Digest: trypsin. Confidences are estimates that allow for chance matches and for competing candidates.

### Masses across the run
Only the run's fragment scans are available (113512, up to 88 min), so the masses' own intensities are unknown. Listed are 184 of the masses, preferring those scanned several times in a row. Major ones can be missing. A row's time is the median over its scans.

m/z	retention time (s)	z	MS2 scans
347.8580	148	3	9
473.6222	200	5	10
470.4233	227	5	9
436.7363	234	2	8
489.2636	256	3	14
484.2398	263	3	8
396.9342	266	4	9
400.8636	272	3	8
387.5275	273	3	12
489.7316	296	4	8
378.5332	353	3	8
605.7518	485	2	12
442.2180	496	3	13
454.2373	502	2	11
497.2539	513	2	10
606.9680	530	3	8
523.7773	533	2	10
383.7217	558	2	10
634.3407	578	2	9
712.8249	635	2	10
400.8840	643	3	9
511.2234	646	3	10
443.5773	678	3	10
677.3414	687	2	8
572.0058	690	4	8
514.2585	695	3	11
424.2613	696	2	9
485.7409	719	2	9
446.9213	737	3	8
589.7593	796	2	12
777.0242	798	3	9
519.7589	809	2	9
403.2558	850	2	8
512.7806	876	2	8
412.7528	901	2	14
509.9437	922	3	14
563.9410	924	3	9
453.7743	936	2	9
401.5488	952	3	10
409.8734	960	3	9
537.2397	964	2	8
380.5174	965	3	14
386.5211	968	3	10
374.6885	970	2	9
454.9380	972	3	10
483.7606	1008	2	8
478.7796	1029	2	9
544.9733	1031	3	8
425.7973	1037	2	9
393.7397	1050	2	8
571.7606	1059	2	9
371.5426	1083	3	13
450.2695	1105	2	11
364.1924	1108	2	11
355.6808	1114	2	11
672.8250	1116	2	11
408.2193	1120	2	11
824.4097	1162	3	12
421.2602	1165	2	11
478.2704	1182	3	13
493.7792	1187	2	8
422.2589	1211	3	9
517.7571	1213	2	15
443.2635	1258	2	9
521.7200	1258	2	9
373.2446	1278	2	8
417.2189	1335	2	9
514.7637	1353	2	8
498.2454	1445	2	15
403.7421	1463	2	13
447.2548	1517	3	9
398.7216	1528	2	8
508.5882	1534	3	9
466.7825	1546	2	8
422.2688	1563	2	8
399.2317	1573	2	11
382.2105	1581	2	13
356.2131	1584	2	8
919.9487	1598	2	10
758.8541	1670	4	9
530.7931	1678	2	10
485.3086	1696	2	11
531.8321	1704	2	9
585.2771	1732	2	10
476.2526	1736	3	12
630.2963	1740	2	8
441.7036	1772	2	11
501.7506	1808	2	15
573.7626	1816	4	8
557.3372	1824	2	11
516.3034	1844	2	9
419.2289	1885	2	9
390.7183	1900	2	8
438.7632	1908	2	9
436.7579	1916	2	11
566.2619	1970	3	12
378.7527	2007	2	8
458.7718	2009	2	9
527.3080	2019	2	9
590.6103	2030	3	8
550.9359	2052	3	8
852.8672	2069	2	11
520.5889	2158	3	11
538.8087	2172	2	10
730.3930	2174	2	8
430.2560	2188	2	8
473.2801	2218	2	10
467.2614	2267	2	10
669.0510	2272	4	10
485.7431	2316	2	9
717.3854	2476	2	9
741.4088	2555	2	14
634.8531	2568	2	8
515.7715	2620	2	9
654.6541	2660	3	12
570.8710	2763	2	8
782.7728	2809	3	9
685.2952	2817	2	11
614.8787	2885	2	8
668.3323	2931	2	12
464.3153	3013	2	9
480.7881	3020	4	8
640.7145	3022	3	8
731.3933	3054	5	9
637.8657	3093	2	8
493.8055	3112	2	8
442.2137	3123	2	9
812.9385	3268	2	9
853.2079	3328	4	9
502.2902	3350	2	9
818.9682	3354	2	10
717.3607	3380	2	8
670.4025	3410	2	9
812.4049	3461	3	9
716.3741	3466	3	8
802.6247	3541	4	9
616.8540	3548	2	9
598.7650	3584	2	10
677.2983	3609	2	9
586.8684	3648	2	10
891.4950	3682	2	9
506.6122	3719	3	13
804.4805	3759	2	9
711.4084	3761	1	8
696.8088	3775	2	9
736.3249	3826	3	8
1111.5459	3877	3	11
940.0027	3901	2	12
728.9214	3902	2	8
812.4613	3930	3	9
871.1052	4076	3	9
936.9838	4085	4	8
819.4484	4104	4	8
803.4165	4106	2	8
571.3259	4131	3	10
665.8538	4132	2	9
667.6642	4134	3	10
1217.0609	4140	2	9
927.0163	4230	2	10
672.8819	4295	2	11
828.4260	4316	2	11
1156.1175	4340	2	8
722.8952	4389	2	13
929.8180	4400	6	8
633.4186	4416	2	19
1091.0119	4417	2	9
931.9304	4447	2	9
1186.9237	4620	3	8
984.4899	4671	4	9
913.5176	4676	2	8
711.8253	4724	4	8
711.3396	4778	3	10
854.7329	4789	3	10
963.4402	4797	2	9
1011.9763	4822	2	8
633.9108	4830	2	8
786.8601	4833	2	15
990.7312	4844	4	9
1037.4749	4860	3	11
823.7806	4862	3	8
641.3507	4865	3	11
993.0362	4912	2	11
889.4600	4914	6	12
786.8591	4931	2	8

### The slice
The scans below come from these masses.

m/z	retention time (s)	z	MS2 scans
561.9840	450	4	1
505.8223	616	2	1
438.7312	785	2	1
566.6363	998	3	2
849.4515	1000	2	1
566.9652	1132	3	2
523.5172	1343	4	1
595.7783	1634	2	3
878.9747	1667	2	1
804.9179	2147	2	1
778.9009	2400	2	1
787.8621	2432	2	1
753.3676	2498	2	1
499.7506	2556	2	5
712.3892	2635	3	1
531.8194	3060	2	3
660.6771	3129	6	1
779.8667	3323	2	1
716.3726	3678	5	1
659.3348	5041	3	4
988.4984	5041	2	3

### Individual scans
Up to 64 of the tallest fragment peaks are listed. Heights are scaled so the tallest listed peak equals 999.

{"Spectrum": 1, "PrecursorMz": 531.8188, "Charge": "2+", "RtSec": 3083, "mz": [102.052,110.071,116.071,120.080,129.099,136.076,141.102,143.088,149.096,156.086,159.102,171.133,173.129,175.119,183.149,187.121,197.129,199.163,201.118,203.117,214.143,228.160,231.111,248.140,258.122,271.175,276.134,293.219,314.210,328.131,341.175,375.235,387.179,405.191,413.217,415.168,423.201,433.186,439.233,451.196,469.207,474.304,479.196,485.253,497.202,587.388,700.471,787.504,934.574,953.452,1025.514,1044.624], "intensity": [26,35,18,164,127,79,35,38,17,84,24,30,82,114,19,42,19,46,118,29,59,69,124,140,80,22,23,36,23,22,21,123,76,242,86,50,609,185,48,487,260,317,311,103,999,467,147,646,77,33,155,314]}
What it could be:
#1 QFSIIVSLR [firm]
Explained peaks: 120.080 is immonium F, 175.119 is y1, 248.140 is a2, 258.122 is b2-18, 271.175 is y2-17, 276.134 is b2, 375.235 is y3, 474.304 is y4, 587.388 is y5, 700.471 is y6, 787.504 is y7, 934.574 is y8

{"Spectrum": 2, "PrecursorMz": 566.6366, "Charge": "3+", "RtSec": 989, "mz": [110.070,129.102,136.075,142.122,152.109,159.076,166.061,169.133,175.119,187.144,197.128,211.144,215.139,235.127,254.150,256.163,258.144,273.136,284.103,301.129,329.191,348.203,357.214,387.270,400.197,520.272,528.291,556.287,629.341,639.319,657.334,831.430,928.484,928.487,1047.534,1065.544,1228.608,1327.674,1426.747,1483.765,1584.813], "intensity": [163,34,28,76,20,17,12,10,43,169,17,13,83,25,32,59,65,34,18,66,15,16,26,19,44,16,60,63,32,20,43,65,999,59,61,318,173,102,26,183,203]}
What it could be:
#1 ITGVVYHPSNNELVR [firm]
Explained peaks: 110.070 is immonium H, 136.075 is immonium Y, 159.076 is int(TG), 175.119 is y1, 187.144 is a2, 197.128 is b2-18, 215.139 is b2, 254.150 is b3-18, 258.144 is int(TGV), 273.136 is int(YH-28), 301.129 is int(YH), 357.214 is int(TGVV), 387.270 is y3, 400.197 is int(VYH), 831.430 is y7, 928.484 is y8, 1047.534 is y9-18, 1065.544 is y9, 1228.608 is y10, 1327.674 is y11, 1426.747 is y12, 1483.765 is y13, 1584.813 is y14

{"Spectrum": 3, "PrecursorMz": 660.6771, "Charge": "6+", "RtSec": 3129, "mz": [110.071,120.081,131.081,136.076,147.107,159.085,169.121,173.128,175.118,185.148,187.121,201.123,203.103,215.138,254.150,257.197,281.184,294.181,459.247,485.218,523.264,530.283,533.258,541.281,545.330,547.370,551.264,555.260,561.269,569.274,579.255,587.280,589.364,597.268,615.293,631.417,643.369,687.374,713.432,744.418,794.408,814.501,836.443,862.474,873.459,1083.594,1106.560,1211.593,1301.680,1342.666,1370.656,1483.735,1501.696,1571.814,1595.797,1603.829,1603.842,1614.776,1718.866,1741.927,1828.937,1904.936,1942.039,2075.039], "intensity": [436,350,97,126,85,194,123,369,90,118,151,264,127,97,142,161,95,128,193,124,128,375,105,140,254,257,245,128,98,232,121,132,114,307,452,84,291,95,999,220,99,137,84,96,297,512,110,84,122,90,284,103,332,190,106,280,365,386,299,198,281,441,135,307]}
What it could be:
#1 LSALSGHPVIWVATHDSIGLGEDGPTHQPIETLAHFR [good]
Explained peaks: 110.071 is immonium H, 120.081 is immonium F, 173.128 is a2, 175.118 is y1, 201.123 is b2, 254.150 is b3-18, 459.247 is y3, 530.283 is y4, 643.369 is y5, 744.418 is y6, 862.474 is b9, 873.459 is y7, 1083.594 is y9, 1483.735 is y27-18^2+, 1603.829 is y14, 1718.866 is y15, 1904.936 is y17, 1942.039 is b19, 2075.039 is y19

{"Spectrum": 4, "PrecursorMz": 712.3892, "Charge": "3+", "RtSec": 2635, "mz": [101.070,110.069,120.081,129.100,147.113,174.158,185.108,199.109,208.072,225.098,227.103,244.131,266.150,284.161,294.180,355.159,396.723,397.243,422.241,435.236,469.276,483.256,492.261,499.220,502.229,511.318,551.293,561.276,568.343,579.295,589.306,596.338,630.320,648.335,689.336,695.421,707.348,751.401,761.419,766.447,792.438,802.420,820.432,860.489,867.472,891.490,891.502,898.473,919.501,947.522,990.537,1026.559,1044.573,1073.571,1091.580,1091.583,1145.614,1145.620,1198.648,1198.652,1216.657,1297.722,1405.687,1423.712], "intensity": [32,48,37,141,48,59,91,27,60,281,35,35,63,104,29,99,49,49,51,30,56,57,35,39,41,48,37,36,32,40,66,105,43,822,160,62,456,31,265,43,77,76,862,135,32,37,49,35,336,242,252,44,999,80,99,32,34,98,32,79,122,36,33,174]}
What it could be:
#1 SHPLGSQLVATPSVLPEQFK [firm]
Explained peaks: 101.070 is immonium Q, 120.081 is immonium F, 147.113 is y1, 199.109 is int(TP), 225.098 is b2, 227.103 is int(PE), 266.150 is int(PSV-18), 284.161 is int(PSV), 294.180 is y2, 355.159 is int(PEQ), 397.243 is int(PSVL), 422.241 is y3, 435.236 is b4, 483.256 is int(PLGSQ), 492.261 is b5, 502.229 is int(PEQF), 551.293 is a6, 561.276 is b6-18, 579.295 is b6, 596.338 is int(PLGSQL), 630.320 is y5-18, 648.335 is y5, 689.336 is b7-18, 707.348 is b7, 761.419 is y6, 792.438 is a8, 802.420 is b8-18, 820.432 is b8, 860.489 is y7, 891.502 is a9, 919.501 is b9, 947.522 is y8, 990.537 is b10, 1026.559 is y9-18, 1044.573 is y9, 1073.571 is b11-18, 1091.583 is b11, 1145.620 is y10, 1198.648 is y11-18, 1216.657 is y11, 1297.722 is y12-18

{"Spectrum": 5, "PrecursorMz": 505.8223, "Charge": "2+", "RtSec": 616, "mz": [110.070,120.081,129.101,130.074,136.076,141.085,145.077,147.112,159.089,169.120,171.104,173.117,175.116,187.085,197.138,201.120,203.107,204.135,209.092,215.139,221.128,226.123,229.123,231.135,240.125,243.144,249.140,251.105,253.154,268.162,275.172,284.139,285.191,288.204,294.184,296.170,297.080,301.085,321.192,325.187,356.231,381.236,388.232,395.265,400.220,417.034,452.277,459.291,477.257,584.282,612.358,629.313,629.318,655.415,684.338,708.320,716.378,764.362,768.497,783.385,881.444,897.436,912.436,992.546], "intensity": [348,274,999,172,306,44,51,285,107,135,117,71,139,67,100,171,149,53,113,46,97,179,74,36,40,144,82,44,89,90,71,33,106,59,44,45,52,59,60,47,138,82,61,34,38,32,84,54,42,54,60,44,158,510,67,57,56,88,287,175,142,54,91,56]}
What it could be:
#1 NKLPVALAGK [firm]
Explained peaks: 129.101 is y1-18, 147.112 is y1, 204.135 is y2, 243.144 is b2, 268.162 is b5-17^2+, 275.172 is y3, 356.231 is b3, 459.291 is y5, 655.415 is y7, 768.497 is y8

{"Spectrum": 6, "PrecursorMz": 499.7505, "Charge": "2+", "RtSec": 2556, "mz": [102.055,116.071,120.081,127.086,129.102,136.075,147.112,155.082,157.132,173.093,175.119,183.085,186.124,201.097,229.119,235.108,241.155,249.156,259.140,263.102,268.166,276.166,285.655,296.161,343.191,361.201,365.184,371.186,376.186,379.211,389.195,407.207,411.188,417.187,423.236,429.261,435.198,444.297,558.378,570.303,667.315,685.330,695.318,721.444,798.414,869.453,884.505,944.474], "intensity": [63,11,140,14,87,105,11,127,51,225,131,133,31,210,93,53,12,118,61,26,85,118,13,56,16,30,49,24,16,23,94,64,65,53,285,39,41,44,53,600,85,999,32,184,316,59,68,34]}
What it could be:
#1 EAIDFFTR [firm]
Explained peaks: 102.055 is a1, 120.081 is immonium F, 173.093 is a2, 175.119 is y1, 229.119 is int(ID), 235.108 is int(DF-28), 259.140 is y2-17, 263.102 is int(DF), 276.166 is y2, 285.655 is y4^2+, 296.161 is b3-18, 376.186 is int(IDF), 411.188 is b4-18, 423.236 is y3, 570.303 is y4, 667.315 is y5-18, 685.330 is y5, 798.414 is y6, 869.453 is y7

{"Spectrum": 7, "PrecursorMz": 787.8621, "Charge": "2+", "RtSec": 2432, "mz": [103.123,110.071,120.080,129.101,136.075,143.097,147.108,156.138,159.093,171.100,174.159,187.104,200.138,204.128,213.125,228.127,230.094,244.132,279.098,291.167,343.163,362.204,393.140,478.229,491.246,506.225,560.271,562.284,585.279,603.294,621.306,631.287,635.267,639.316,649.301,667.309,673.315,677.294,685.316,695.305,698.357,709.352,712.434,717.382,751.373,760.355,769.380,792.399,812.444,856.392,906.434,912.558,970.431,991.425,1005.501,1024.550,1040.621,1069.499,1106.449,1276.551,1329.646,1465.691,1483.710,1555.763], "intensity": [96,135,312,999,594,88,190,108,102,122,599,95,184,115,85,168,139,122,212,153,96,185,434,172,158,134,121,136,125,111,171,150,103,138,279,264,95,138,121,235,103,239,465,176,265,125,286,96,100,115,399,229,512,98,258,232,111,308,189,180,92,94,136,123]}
What it could be:
#1 YDNLVNM[+15.9949]FAEASGK [firm]
Explained peaks: 120.080 is immonium F, 129.101 is y1-18, 136.075 is immonium Y, 279.098 is b2, 291.167 is y3, 343.163 is int(DNL), 362.204 is y4, 393.140 is b3, 478.229 is a4, 491.246 is y5, 506.225 is b4, 562.284 is y6, 709.352 is y7, 856.392 is y8, 906.434 is y9-64, 970.431 is y9, 1005.501 is y10-64, 1069.499 is y10

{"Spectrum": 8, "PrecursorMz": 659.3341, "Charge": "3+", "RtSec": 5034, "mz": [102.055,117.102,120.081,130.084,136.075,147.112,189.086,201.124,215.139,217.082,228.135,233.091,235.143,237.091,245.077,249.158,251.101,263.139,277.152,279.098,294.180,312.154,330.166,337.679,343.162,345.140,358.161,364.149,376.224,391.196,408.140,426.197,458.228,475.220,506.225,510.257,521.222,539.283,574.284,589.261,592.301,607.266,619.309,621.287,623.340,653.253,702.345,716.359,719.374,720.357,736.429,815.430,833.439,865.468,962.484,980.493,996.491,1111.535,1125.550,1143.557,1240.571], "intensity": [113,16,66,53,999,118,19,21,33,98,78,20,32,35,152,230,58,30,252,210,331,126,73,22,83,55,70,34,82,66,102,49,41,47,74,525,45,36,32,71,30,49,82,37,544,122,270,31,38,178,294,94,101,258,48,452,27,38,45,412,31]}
What it could be:
#1 IYVQDTIYDELLSEFK [firm]
Explained peaks: 102.055 is immonium E, 120.081 is immonium F, 130.084 is y1-17, 136.075 is immonium Y, 147.112 is y1, 189.086 is int(DT-28), 201.124 is int(LS), 215.139 is int(TI), 217.082 is int(DT), 228.135 is int(VQ), 235.143 is int(YV-28), 245.077 is int(DE), 249.158 is a2, 251.101 is int(YD-28), 263.139 is int(YV), 277.152 is b2, 279.098 is int(YD), 294.180 is y2, 312.154 is int(DTI-18), 330.166 is int(DTI), 343.162 is int(VQD), 345.140 is int(QDT), 358.161 is int(DEL), 364.149 is int(SEF), 376.224 is b3, 391.196 is int(YVQ), 408.140 is int(YDE), 458.228 is int(QDTI), 506.225 is int(YVQD), 510.257 is y4, 521.222 is int(IYDE), 619.309 is b5, 623.340 is y5, 702.345 is b6-18, 720.357 is b6, 736.429 is y6, 815.430 is b7-18, 833.439 is b7, 865.468 is y7, 962.484 is y8-18, 980.493 is y8, 1111.535 is b9, 1125.550 is y9-18, 1143.557 is y9, 1240.571 is b10

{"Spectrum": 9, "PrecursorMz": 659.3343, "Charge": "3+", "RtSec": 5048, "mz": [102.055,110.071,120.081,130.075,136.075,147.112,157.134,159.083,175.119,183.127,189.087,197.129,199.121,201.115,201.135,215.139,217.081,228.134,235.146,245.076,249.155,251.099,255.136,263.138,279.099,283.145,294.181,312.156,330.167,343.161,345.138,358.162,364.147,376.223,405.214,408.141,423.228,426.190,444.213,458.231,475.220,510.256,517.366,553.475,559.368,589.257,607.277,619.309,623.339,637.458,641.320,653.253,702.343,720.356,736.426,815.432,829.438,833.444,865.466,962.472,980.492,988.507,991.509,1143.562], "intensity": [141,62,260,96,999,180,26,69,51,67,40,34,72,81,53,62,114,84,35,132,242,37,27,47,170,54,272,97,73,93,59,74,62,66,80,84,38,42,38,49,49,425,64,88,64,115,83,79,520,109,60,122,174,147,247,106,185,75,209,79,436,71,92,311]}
Same precursor as scan 8 and at about the same time. The peaks in common include scan 8's y1, y2, y4, y5, y6, y7, y8 and y9.
What it could be:
#1 IYVQDTIYDELLSEFK [firm]
Explained peaks: 102.055 is immonium E, 120.081 is immonium F, 136.075 is immonium Y, 147.112 is y1, 189.087 is int(DT-28), 197.129 is int(TI-18), 215.139 is int(TI), 217.081 is int(DT), 228.134 is int(VQ), 235.146 is int(YV-28), 245.076 is int(DE), 263.138 is int(YV), 279.099 is int(YD), 294.181 is y2, 312.156 is int(DTI-18), 330.167 is int(DTI), 343.161 is int(VQD), 345.138 is int(QDT), 358.162 is int(DEL), 364.147 is int(SEF), 376.223 is b3, 405.214 is y3-18, 408.141 is int(YDE), 423.228 is y3, 510.256 is y4, 619.309 is b5, 623.339 is y5, 702.343 is b6-18, 720.356 is b6, 736.426 is y6, 815.432 is b7-18, 833.444 is b7, 865.466 is y7, 980.492 is y8, 1143.562 is y9

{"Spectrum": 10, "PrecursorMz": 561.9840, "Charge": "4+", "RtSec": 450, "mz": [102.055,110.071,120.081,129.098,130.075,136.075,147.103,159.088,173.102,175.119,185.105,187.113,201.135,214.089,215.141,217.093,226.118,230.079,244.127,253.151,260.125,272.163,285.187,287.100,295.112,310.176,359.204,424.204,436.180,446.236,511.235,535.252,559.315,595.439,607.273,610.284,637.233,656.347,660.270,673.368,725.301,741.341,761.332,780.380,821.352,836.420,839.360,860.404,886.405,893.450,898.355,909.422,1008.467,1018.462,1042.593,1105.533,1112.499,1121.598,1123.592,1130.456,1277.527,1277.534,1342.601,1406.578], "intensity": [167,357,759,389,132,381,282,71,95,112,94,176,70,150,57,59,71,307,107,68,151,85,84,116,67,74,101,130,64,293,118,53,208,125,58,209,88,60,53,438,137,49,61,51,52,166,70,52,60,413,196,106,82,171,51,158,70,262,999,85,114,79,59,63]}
What it could be:
#1 FM[+15.9949]EYHISHTDENDGENYK [good]
Explained peaks: 102.055 is immonium E, 110.071 is immonium H, 120.081 is immonium F, 136.075 is immonium Y, 287.100 is int(NDG), 295.112 is b2, 310.176 is y2, 535.252 is y4-18, 610.284 is y5, 725.301 is y6, 761.332 is y13^2+, 821.352 is y7-18, 839.360 is y7, 1277.527 is b10, 1406.578 is b11

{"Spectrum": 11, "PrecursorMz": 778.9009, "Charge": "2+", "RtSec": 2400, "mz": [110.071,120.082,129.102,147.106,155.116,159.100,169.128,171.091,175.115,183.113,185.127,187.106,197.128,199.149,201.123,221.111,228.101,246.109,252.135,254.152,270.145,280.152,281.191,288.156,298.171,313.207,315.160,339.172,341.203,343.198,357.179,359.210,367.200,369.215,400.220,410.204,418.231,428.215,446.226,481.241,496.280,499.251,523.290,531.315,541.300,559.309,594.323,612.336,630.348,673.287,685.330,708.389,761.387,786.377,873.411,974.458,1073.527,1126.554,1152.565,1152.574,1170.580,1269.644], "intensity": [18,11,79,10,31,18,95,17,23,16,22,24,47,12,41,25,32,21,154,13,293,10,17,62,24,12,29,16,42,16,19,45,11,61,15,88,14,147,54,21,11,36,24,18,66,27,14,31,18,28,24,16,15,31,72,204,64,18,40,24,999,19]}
What it could be:
#1 VSTVPVTSTSFEFR [firm]
Explained peaks: 120.082 is immonium F, 183.113 is int(TV-18), 187.106 is b2, 197.128 is int(VP), 201.123 is int(TV), 270.145 is b3-18, 288.156 is b3, 369.215 is b4-18, 685.330 is y5, 786.377 is y6, 873.411 is y7, 974.458 is y8, 1073.527 is y9, 1152.565 is y10-18, 1170.580 is y10, 1269.644 is y11

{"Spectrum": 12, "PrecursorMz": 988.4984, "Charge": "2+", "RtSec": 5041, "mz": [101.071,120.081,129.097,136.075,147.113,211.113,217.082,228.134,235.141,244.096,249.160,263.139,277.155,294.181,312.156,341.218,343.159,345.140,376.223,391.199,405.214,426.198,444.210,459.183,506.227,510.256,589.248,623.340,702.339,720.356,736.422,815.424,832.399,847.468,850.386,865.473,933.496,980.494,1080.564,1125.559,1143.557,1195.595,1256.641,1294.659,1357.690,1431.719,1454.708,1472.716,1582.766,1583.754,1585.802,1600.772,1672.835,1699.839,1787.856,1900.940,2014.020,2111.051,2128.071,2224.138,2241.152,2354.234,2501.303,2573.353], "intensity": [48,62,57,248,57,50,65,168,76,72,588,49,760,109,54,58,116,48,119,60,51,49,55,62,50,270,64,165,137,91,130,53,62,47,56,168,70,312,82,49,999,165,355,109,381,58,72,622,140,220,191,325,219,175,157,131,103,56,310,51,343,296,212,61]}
Same neutral mass as scan 9, in a different charge state and at about the same time. Recurring here: that scan's y1, y2, y4, y5, y6, y7, y8 and y9.
What it could be:
#1 IYVQDTIYDELLSEFK [firm]
Explained peaks: 101.071 is immonium Q, 120.081 is immonium F, 136.075 is immonium Y, 147.113 is y1, 228.134 is int(VQ), 249.160 is a2, 263.139 is int(YV), 277.155 is b2, 294.181 is y2, 343.159 is int(VQD), 345.140 is int(QDT), 376.223 is b3, 391.199 is int(YVQ), 405.214 is y3-18, 444.210 is int(VQDT), 506.227 is int(YVQD), 510.256 is y4, 623.340 is y5, 720.356 is b6, 736.422 is y6, 815.424 is b7-18, 865.473 is y7, 980.494 is y8, 1143.557 is y9, 1256.641 is y10, 1357.690 is y11, 1454.708 is y12-18, 1472.716 is y12, 1582.766 is y13-18, 1583.754 is y13-17, 1600.772 is y13, 1699.839 is y14
Another precursor seems to contribute: TDGNAFLINLIDSPGHVDFSSEVTAALR [z=3] - 217.082 is b2, 459.183 is b5, 933.496 is y9, 1080.564 is y10, 1195.595 is y11, 1294.659 is y12, 1431.719 is y13, 1585.802 is y15, 1672.835 is y16, 1787.856 is y17, 1900.940 is y18, 2014.020 is y19, 2128.071 is y20, 2241.152 is y21, 2354.234 is y22, 2501.303 is y23

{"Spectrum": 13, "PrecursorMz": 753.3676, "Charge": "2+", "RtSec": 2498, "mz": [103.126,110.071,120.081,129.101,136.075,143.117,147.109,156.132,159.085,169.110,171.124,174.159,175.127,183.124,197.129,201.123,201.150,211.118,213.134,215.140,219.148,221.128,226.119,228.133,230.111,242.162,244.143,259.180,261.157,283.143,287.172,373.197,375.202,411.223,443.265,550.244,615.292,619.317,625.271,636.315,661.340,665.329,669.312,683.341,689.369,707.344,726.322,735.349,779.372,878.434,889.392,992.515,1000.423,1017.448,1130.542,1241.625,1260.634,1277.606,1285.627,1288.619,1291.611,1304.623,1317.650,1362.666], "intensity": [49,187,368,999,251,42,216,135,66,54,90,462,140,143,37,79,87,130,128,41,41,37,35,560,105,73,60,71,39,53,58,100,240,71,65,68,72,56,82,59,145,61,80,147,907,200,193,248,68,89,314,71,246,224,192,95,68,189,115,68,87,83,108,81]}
What it could be:
#1 LNFIQYGEETYK at M+1 [firm]
Explained peaks: 120.081 is immonium F, 129.101 is y1-18, 136.075 is immonium Y, 228.133 is b2, 375.202 is b3, 411.223 is y3, 669.312 is y5, 726.322 is y6, 889.392 is y7, 1000.423 is y8-17, 1017.448 is y8, 1130.542 is y9, 1277.606 is y10

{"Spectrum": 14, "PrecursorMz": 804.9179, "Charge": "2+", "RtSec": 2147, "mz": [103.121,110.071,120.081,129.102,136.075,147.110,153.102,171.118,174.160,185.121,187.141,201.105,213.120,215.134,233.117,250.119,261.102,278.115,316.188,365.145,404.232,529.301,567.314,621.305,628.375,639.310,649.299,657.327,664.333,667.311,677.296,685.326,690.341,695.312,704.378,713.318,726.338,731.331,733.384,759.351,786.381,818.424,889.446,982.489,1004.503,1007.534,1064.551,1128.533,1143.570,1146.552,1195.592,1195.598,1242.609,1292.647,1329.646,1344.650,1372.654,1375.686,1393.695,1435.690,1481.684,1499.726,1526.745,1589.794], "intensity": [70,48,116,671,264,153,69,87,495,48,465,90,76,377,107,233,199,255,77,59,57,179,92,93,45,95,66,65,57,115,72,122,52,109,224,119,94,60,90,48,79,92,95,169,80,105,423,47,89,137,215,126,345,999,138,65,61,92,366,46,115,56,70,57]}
What it could be:
#1 TITPMGGFVHYGSIK at M+1 [firm]
Explained peaks: 110.071 is immonium H, 120.081 is immonium F, 129.102 is y1-18, 136.075 is immonium Y, 147.110 is y1, 187.141 is a2, 316.188 is b3, 567.314 is y5, 704.378 is y6, 1007.534 is y9, 1064.551 is y10, 1195.592 is y11, 1292.647 is y12, 1375.686 is y13-18, 1393.695 is y13

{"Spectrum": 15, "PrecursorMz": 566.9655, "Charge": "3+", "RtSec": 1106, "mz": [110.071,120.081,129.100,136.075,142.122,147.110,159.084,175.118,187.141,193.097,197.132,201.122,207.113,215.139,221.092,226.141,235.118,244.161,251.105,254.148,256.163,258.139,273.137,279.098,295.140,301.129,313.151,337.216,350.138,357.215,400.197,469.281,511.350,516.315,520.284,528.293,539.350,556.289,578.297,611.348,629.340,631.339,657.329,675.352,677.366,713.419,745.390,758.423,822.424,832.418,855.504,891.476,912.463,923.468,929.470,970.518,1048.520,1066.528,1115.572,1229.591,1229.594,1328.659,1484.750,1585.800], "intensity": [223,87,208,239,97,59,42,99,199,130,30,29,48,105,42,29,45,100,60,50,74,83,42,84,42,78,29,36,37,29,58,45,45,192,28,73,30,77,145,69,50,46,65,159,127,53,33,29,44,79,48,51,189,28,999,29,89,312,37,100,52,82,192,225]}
Compared with scan 2, this peptide measures about 0.99 Da heavier. The peaks in common include that scan's b2 and y1. Moved by the same mass: scan 2's y7 to 832.418, y8 to 929.470, y9 to 1066.528, y10 to 1229.591, y11 to 1328.659.
What it could be:
#1 ITGVVYHPSNN[+0.9840]ELVR [firm]
Explained peaks: 110.071 is immonium H, 136.075 is immonium Y, 175.118 is y1, 197.132 is b2-18, 215.139 is b2, 235.118 is int(HP), 254.148 is b3-18, 256.163 is int(GVV), 273.137 is int(YH-28), 301.129 is int(YH), 357.215 is int(TGVV), 400.197 is int(VYH), 516.315 is y4, 631.339 is y5, 745.390 is y6, 832.418 is y7, 929.470 is y8, 1048.520 is y9-18, 1066.528 is y9, 1229.591 is y10, 1328.659 is y11, 1484.750 is y13, 1585.800 is y14

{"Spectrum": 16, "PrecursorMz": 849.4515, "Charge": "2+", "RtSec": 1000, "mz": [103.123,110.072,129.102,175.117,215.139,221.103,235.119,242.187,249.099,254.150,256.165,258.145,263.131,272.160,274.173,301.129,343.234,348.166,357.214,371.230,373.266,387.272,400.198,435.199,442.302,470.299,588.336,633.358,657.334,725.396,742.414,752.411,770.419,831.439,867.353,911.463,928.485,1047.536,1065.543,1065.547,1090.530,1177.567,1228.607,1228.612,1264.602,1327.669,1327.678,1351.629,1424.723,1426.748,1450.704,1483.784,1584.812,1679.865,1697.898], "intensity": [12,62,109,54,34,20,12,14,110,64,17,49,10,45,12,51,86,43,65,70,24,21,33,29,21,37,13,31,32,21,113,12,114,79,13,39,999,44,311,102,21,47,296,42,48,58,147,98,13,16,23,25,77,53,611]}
Same neutral mass as scan 2, in a different charge state and at about the same time. Shared peaks include scan 2's y7, y8, y9, y10, y11, y12, y13 and y14.
What it could be:
#1 ITGVVYHPSNNELVR [firm]
Explained peaks: 110.072 is immonium H, 175.117 is y1, 215.139 is b2, 235.119 is int(HP), 254.150 is b3-18, 256.165 is int(GVV), 258.145 is int(TGV), 272.160 is b3, 301.129 is int(YH), 343.234 is a4, 357.214 is int(TGVV), 371.230 is b4, 387.272 is y3, 400.198 is int(VYH), 442.302 is a5, 470.299 is b5, 633.358 is b6, 752.411 is b7-18, 770.419 is b7, 831.439 is y7, 911.463 is y8-17, 928.485 is y8, 1047.536 is y9-18, 1065.543 is y9, 1228.607 is y10, 1327.678 is y11, 1424.723 is b13, 1426.748 is y12, 1483.784 is y13, 1584.812 is y14, 1697.898 is p

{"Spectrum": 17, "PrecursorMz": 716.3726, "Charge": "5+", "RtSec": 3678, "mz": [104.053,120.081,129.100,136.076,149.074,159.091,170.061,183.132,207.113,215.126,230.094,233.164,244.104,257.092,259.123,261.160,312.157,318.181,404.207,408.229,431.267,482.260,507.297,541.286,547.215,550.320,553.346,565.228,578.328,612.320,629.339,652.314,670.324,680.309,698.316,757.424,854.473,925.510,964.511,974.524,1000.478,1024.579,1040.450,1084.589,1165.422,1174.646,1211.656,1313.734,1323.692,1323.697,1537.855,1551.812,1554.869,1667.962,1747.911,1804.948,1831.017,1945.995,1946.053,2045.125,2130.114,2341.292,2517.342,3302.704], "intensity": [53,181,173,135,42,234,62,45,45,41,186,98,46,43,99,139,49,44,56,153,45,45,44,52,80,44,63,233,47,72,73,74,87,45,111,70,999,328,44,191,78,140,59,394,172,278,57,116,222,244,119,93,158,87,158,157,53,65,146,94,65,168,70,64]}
What it could be:
#1 WSFEDVEVKDPSLVDYIQITKPIYVAHTAGR at M+1 [good]
Explained peaks: 120.081 is immonium F, 136.076 is immonium Y, 159.091 is immonium W, 541.286 is y5, 612.320 is y6, 964.511 is y17-18^2+, 1084.589 is y10, 1313.734 is y12, 1537.855 is y14-17, 1554.869 is y14, 1667.962 is y15, 1831.017 is y16, 1946.053 is y17, 2045.125 is y18

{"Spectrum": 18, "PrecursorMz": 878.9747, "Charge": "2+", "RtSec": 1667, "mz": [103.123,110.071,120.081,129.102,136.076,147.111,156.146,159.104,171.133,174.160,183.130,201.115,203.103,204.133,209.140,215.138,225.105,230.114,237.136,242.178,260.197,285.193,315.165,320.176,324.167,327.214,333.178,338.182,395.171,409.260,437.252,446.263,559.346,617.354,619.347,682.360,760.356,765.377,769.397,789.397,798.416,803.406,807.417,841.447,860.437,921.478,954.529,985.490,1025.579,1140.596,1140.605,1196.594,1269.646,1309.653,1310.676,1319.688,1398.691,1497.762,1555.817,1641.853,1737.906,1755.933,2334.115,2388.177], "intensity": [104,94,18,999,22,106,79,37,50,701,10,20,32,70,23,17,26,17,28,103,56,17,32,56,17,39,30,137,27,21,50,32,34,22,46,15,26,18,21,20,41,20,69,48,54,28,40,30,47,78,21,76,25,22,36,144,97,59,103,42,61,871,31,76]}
What it could be:
#1 RLTQVNELADEEVLK [good]
Explained peaks: 129.102 is y1-18, 147.111 is y1, 260.197 is y2, 617.354 is y5, 803.406 is y7, 841.447 is b7, 954.529 is b8, 1025.579 is b9, 1140.605 is b10, 1269.646 is b11, 1398.691 is b12, 1497.762 is b13

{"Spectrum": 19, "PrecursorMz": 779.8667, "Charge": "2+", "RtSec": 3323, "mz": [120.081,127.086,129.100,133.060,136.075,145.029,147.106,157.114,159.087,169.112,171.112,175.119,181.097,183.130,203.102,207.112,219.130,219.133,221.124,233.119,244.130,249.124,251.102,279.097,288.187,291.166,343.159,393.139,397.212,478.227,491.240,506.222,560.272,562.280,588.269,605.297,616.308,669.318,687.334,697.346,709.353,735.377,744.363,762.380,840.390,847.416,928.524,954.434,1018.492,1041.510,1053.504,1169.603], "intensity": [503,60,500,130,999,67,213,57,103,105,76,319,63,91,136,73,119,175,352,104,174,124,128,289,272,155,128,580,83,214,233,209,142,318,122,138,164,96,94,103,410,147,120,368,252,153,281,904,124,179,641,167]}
Relative to scan 7, this peptide measures about 15.99 Da lighter. The peaks in common include scan 7's b2, b3, b4, y3, y5, y6 and y7. Shifted by that mass: scan 7's y8 to 840.390, y9 to 954.434, y10 to 1053.504.
What it could be:
#1 YDNLVNMFAEASGK [firm]
Explained peaks: 120.081 is immonium F, 129.100 is y1-18, 136.075 is immonium Y, 251.102 is a2, 279.097 is b2, 291.166 is y3, 343.159 is int(DNL), 393.139 is b3, 478.227 is a4, 491.240 is y5, 506.222 is b4, 562.280 is y6, 588.269 is b5-17, 605.297 is b5, 709.353 is y7, 840.390 is y8, 954.434 is y9, 1053.504 is y10

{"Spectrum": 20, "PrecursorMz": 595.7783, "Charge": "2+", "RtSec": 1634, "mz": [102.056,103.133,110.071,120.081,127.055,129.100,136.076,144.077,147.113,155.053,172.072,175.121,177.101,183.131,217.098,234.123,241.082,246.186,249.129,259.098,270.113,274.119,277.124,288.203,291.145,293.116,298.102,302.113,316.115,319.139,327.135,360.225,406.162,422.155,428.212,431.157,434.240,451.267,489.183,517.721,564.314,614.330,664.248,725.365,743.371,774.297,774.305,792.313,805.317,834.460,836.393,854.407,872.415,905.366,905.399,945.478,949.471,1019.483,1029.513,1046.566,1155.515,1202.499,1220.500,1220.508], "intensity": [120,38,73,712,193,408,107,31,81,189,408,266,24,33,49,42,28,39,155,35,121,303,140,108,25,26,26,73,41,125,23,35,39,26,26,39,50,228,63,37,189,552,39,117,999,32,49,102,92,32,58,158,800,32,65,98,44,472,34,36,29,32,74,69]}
What it could be:
#1 GNFEEYYIR [firm]
Explained peaks: 102.056 is immonium E, 120.081 is immonium F, 136.076 is immonium Y, 144.077 is a2, 172.072 is b2, 175.121 is y1, 288.203 is y2, 291.145 is a3, 293.116 is int(EY), 302.113 is b3-17, 319.139 is b3, 327.135 is int(YY), 406.162 is int(FEE), 422.155 is int(EEY), 431.157 is b4-17, 434.240 is y3-17, 451.267 is y3, 614.330 is y4, 725.365 is y5-18, 743.371 is y5, 854.407 is y6-18, 872.415 is y6, 1019.483 is y7

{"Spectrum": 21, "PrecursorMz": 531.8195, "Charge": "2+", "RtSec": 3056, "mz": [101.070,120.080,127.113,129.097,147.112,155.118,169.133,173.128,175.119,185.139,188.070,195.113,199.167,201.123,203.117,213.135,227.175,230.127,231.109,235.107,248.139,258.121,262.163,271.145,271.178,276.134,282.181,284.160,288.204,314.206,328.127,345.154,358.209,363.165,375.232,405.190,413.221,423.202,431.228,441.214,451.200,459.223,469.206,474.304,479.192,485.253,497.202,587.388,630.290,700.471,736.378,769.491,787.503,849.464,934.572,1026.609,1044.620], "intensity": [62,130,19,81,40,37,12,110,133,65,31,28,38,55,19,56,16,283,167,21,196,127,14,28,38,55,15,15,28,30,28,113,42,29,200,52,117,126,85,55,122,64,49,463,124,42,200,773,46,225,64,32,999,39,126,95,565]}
The same precursor as scan 1 and at about the same time. The peaks in common include scan 1's b2, y1, y3, y4, y5, y6, y7 and y8.
What it could be:
#1 QFSIIVSLR [firm]
Explained peaks: 101.070 is a1, 120.080 is immonium F, 173.128 is int(SI-28), 175.119 is y1, 201.123 is int(SI), 227.175 is int(II), 235.107 is int(FS), 248.139 is a2, 258.121 is b2-18, 271.178 is y2-17, 276.134 is b2, 288.204 is y2, 314.206 is int(SII), 345.154 is b3-18, 358.209 is y3-17, 363.165 is b3, 375.232 is y3, 459.223 is b4-17, 474.304 is y4, 587.388 is y5, 700.471 is y6, 769.491 is y7-18, 787.503 is y7, 934.572 is y8

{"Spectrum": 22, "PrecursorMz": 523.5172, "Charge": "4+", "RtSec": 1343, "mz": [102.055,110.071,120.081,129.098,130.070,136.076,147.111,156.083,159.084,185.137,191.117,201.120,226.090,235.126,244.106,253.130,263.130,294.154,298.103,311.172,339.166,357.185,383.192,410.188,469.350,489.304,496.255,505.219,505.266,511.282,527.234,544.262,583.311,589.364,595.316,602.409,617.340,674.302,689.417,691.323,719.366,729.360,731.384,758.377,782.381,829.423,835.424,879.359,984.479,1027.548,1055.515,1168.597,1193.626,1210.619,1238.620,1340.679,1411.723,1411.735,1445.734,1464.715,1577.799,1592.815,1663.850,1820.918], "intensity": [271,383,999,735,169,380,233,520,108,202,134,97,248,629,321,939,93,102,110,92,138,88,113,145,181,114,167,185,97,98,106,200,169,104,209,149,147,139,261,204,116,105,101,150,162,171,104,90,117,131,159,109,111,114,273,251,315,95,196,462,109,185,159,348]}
What it could be:
#1 QGEIAFEERPVPEIKDPH [tentative]
Explained peaks: 102.055 is immonium E, 110.071 is immonium H, 120.081 is immonium F, 253.130 is y2, 298.103 is b3-17, 496.255 is y4, 583.311 is int(PEIKD), 835.424 is y7, 1238.620 is b11-18, 1445.734 is y12, 1464.715 is b13-18, 1577.799 is b14-18, 1592.815 is y13, 1663.850 is y14, 1820.918 is b16-18

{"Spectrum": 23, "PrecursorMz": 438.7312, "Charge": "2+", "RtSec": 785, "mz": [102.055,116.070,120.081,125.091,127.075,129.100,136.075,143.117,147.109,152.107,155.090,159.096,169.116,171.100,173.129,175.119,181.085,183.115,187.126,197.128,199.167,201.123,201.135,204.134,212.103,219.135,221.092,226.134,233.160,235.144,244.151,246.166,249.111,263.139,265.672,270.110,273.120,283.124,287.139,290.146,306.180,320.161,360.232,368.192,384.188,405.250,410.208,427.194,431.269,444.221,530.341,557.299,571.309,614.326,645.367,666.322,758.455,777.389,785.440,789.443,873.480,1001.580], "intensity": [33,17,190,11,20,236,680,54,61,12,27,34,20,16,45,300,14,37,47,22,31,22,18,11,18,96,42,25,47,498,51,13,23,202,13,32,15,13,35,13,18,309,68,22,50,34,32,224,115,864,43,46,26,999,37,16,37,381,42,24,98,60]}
What it could be:
#1 VYGIPGDR [firm]
Explained peaks: 136.075 is immonium Y, 175.119 is y1, 221.092 is int(YG), 235.144 is a2, 263.139 is b2, 270.110 is int(PGD), 273.120 is y2-17, 290.146 is y2, 320.161 is b3, 427.194 is y4-17, 444.221 is y4, 557.299 is y5, 614.326 is y6, 777.389 is y7

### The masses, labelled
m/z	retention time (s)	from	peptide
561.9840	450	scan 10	FM[+15.9949]EYHISHTDENDGENYK
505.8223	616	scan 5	NKLPVALAGK
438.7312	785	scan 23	VYGIPGDR
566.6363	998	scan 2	ITGVVYHPSNNELVR
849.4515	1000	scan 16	ITGVVYHPSNNELVR
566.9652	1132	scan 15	ITGVVYHPSNN[+0.9840]ELVR
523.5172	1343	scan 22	QGEIAFEERPVPEIKDPH (only a guess)
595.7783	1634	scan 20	GNFEEYYIR
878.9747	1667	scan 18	RLTQVNELADEEVLK
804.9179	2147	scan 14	TITPMGGFVHYGSIK at M+1
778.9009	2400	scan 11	VSTVPVTSTSFEFR
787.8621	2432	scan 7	YDNLVNM[+15.9949]FAEASGK
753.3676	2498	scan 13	LNFIQYGEETYK at M+1
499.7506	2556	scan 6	EAIDFFTR
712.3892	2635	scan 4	SHPLGSQLVATPSVLPEQFK
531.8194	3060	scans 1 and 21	QFSIIVSLR
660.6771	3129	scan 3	LSALSGHPVIWVATHDSIGLGEDGPTHQPIETLAHFR
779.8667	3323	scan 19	YDNLVNMFAEASGK
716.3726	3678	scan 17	WSFEDVEVKDPSLVDYIQITKPIYVAHTAGR at M+1
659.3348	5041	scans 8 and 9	IYVQDTIYDELLSEFK
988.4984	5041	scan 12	IYVQDTIYDELLSEFK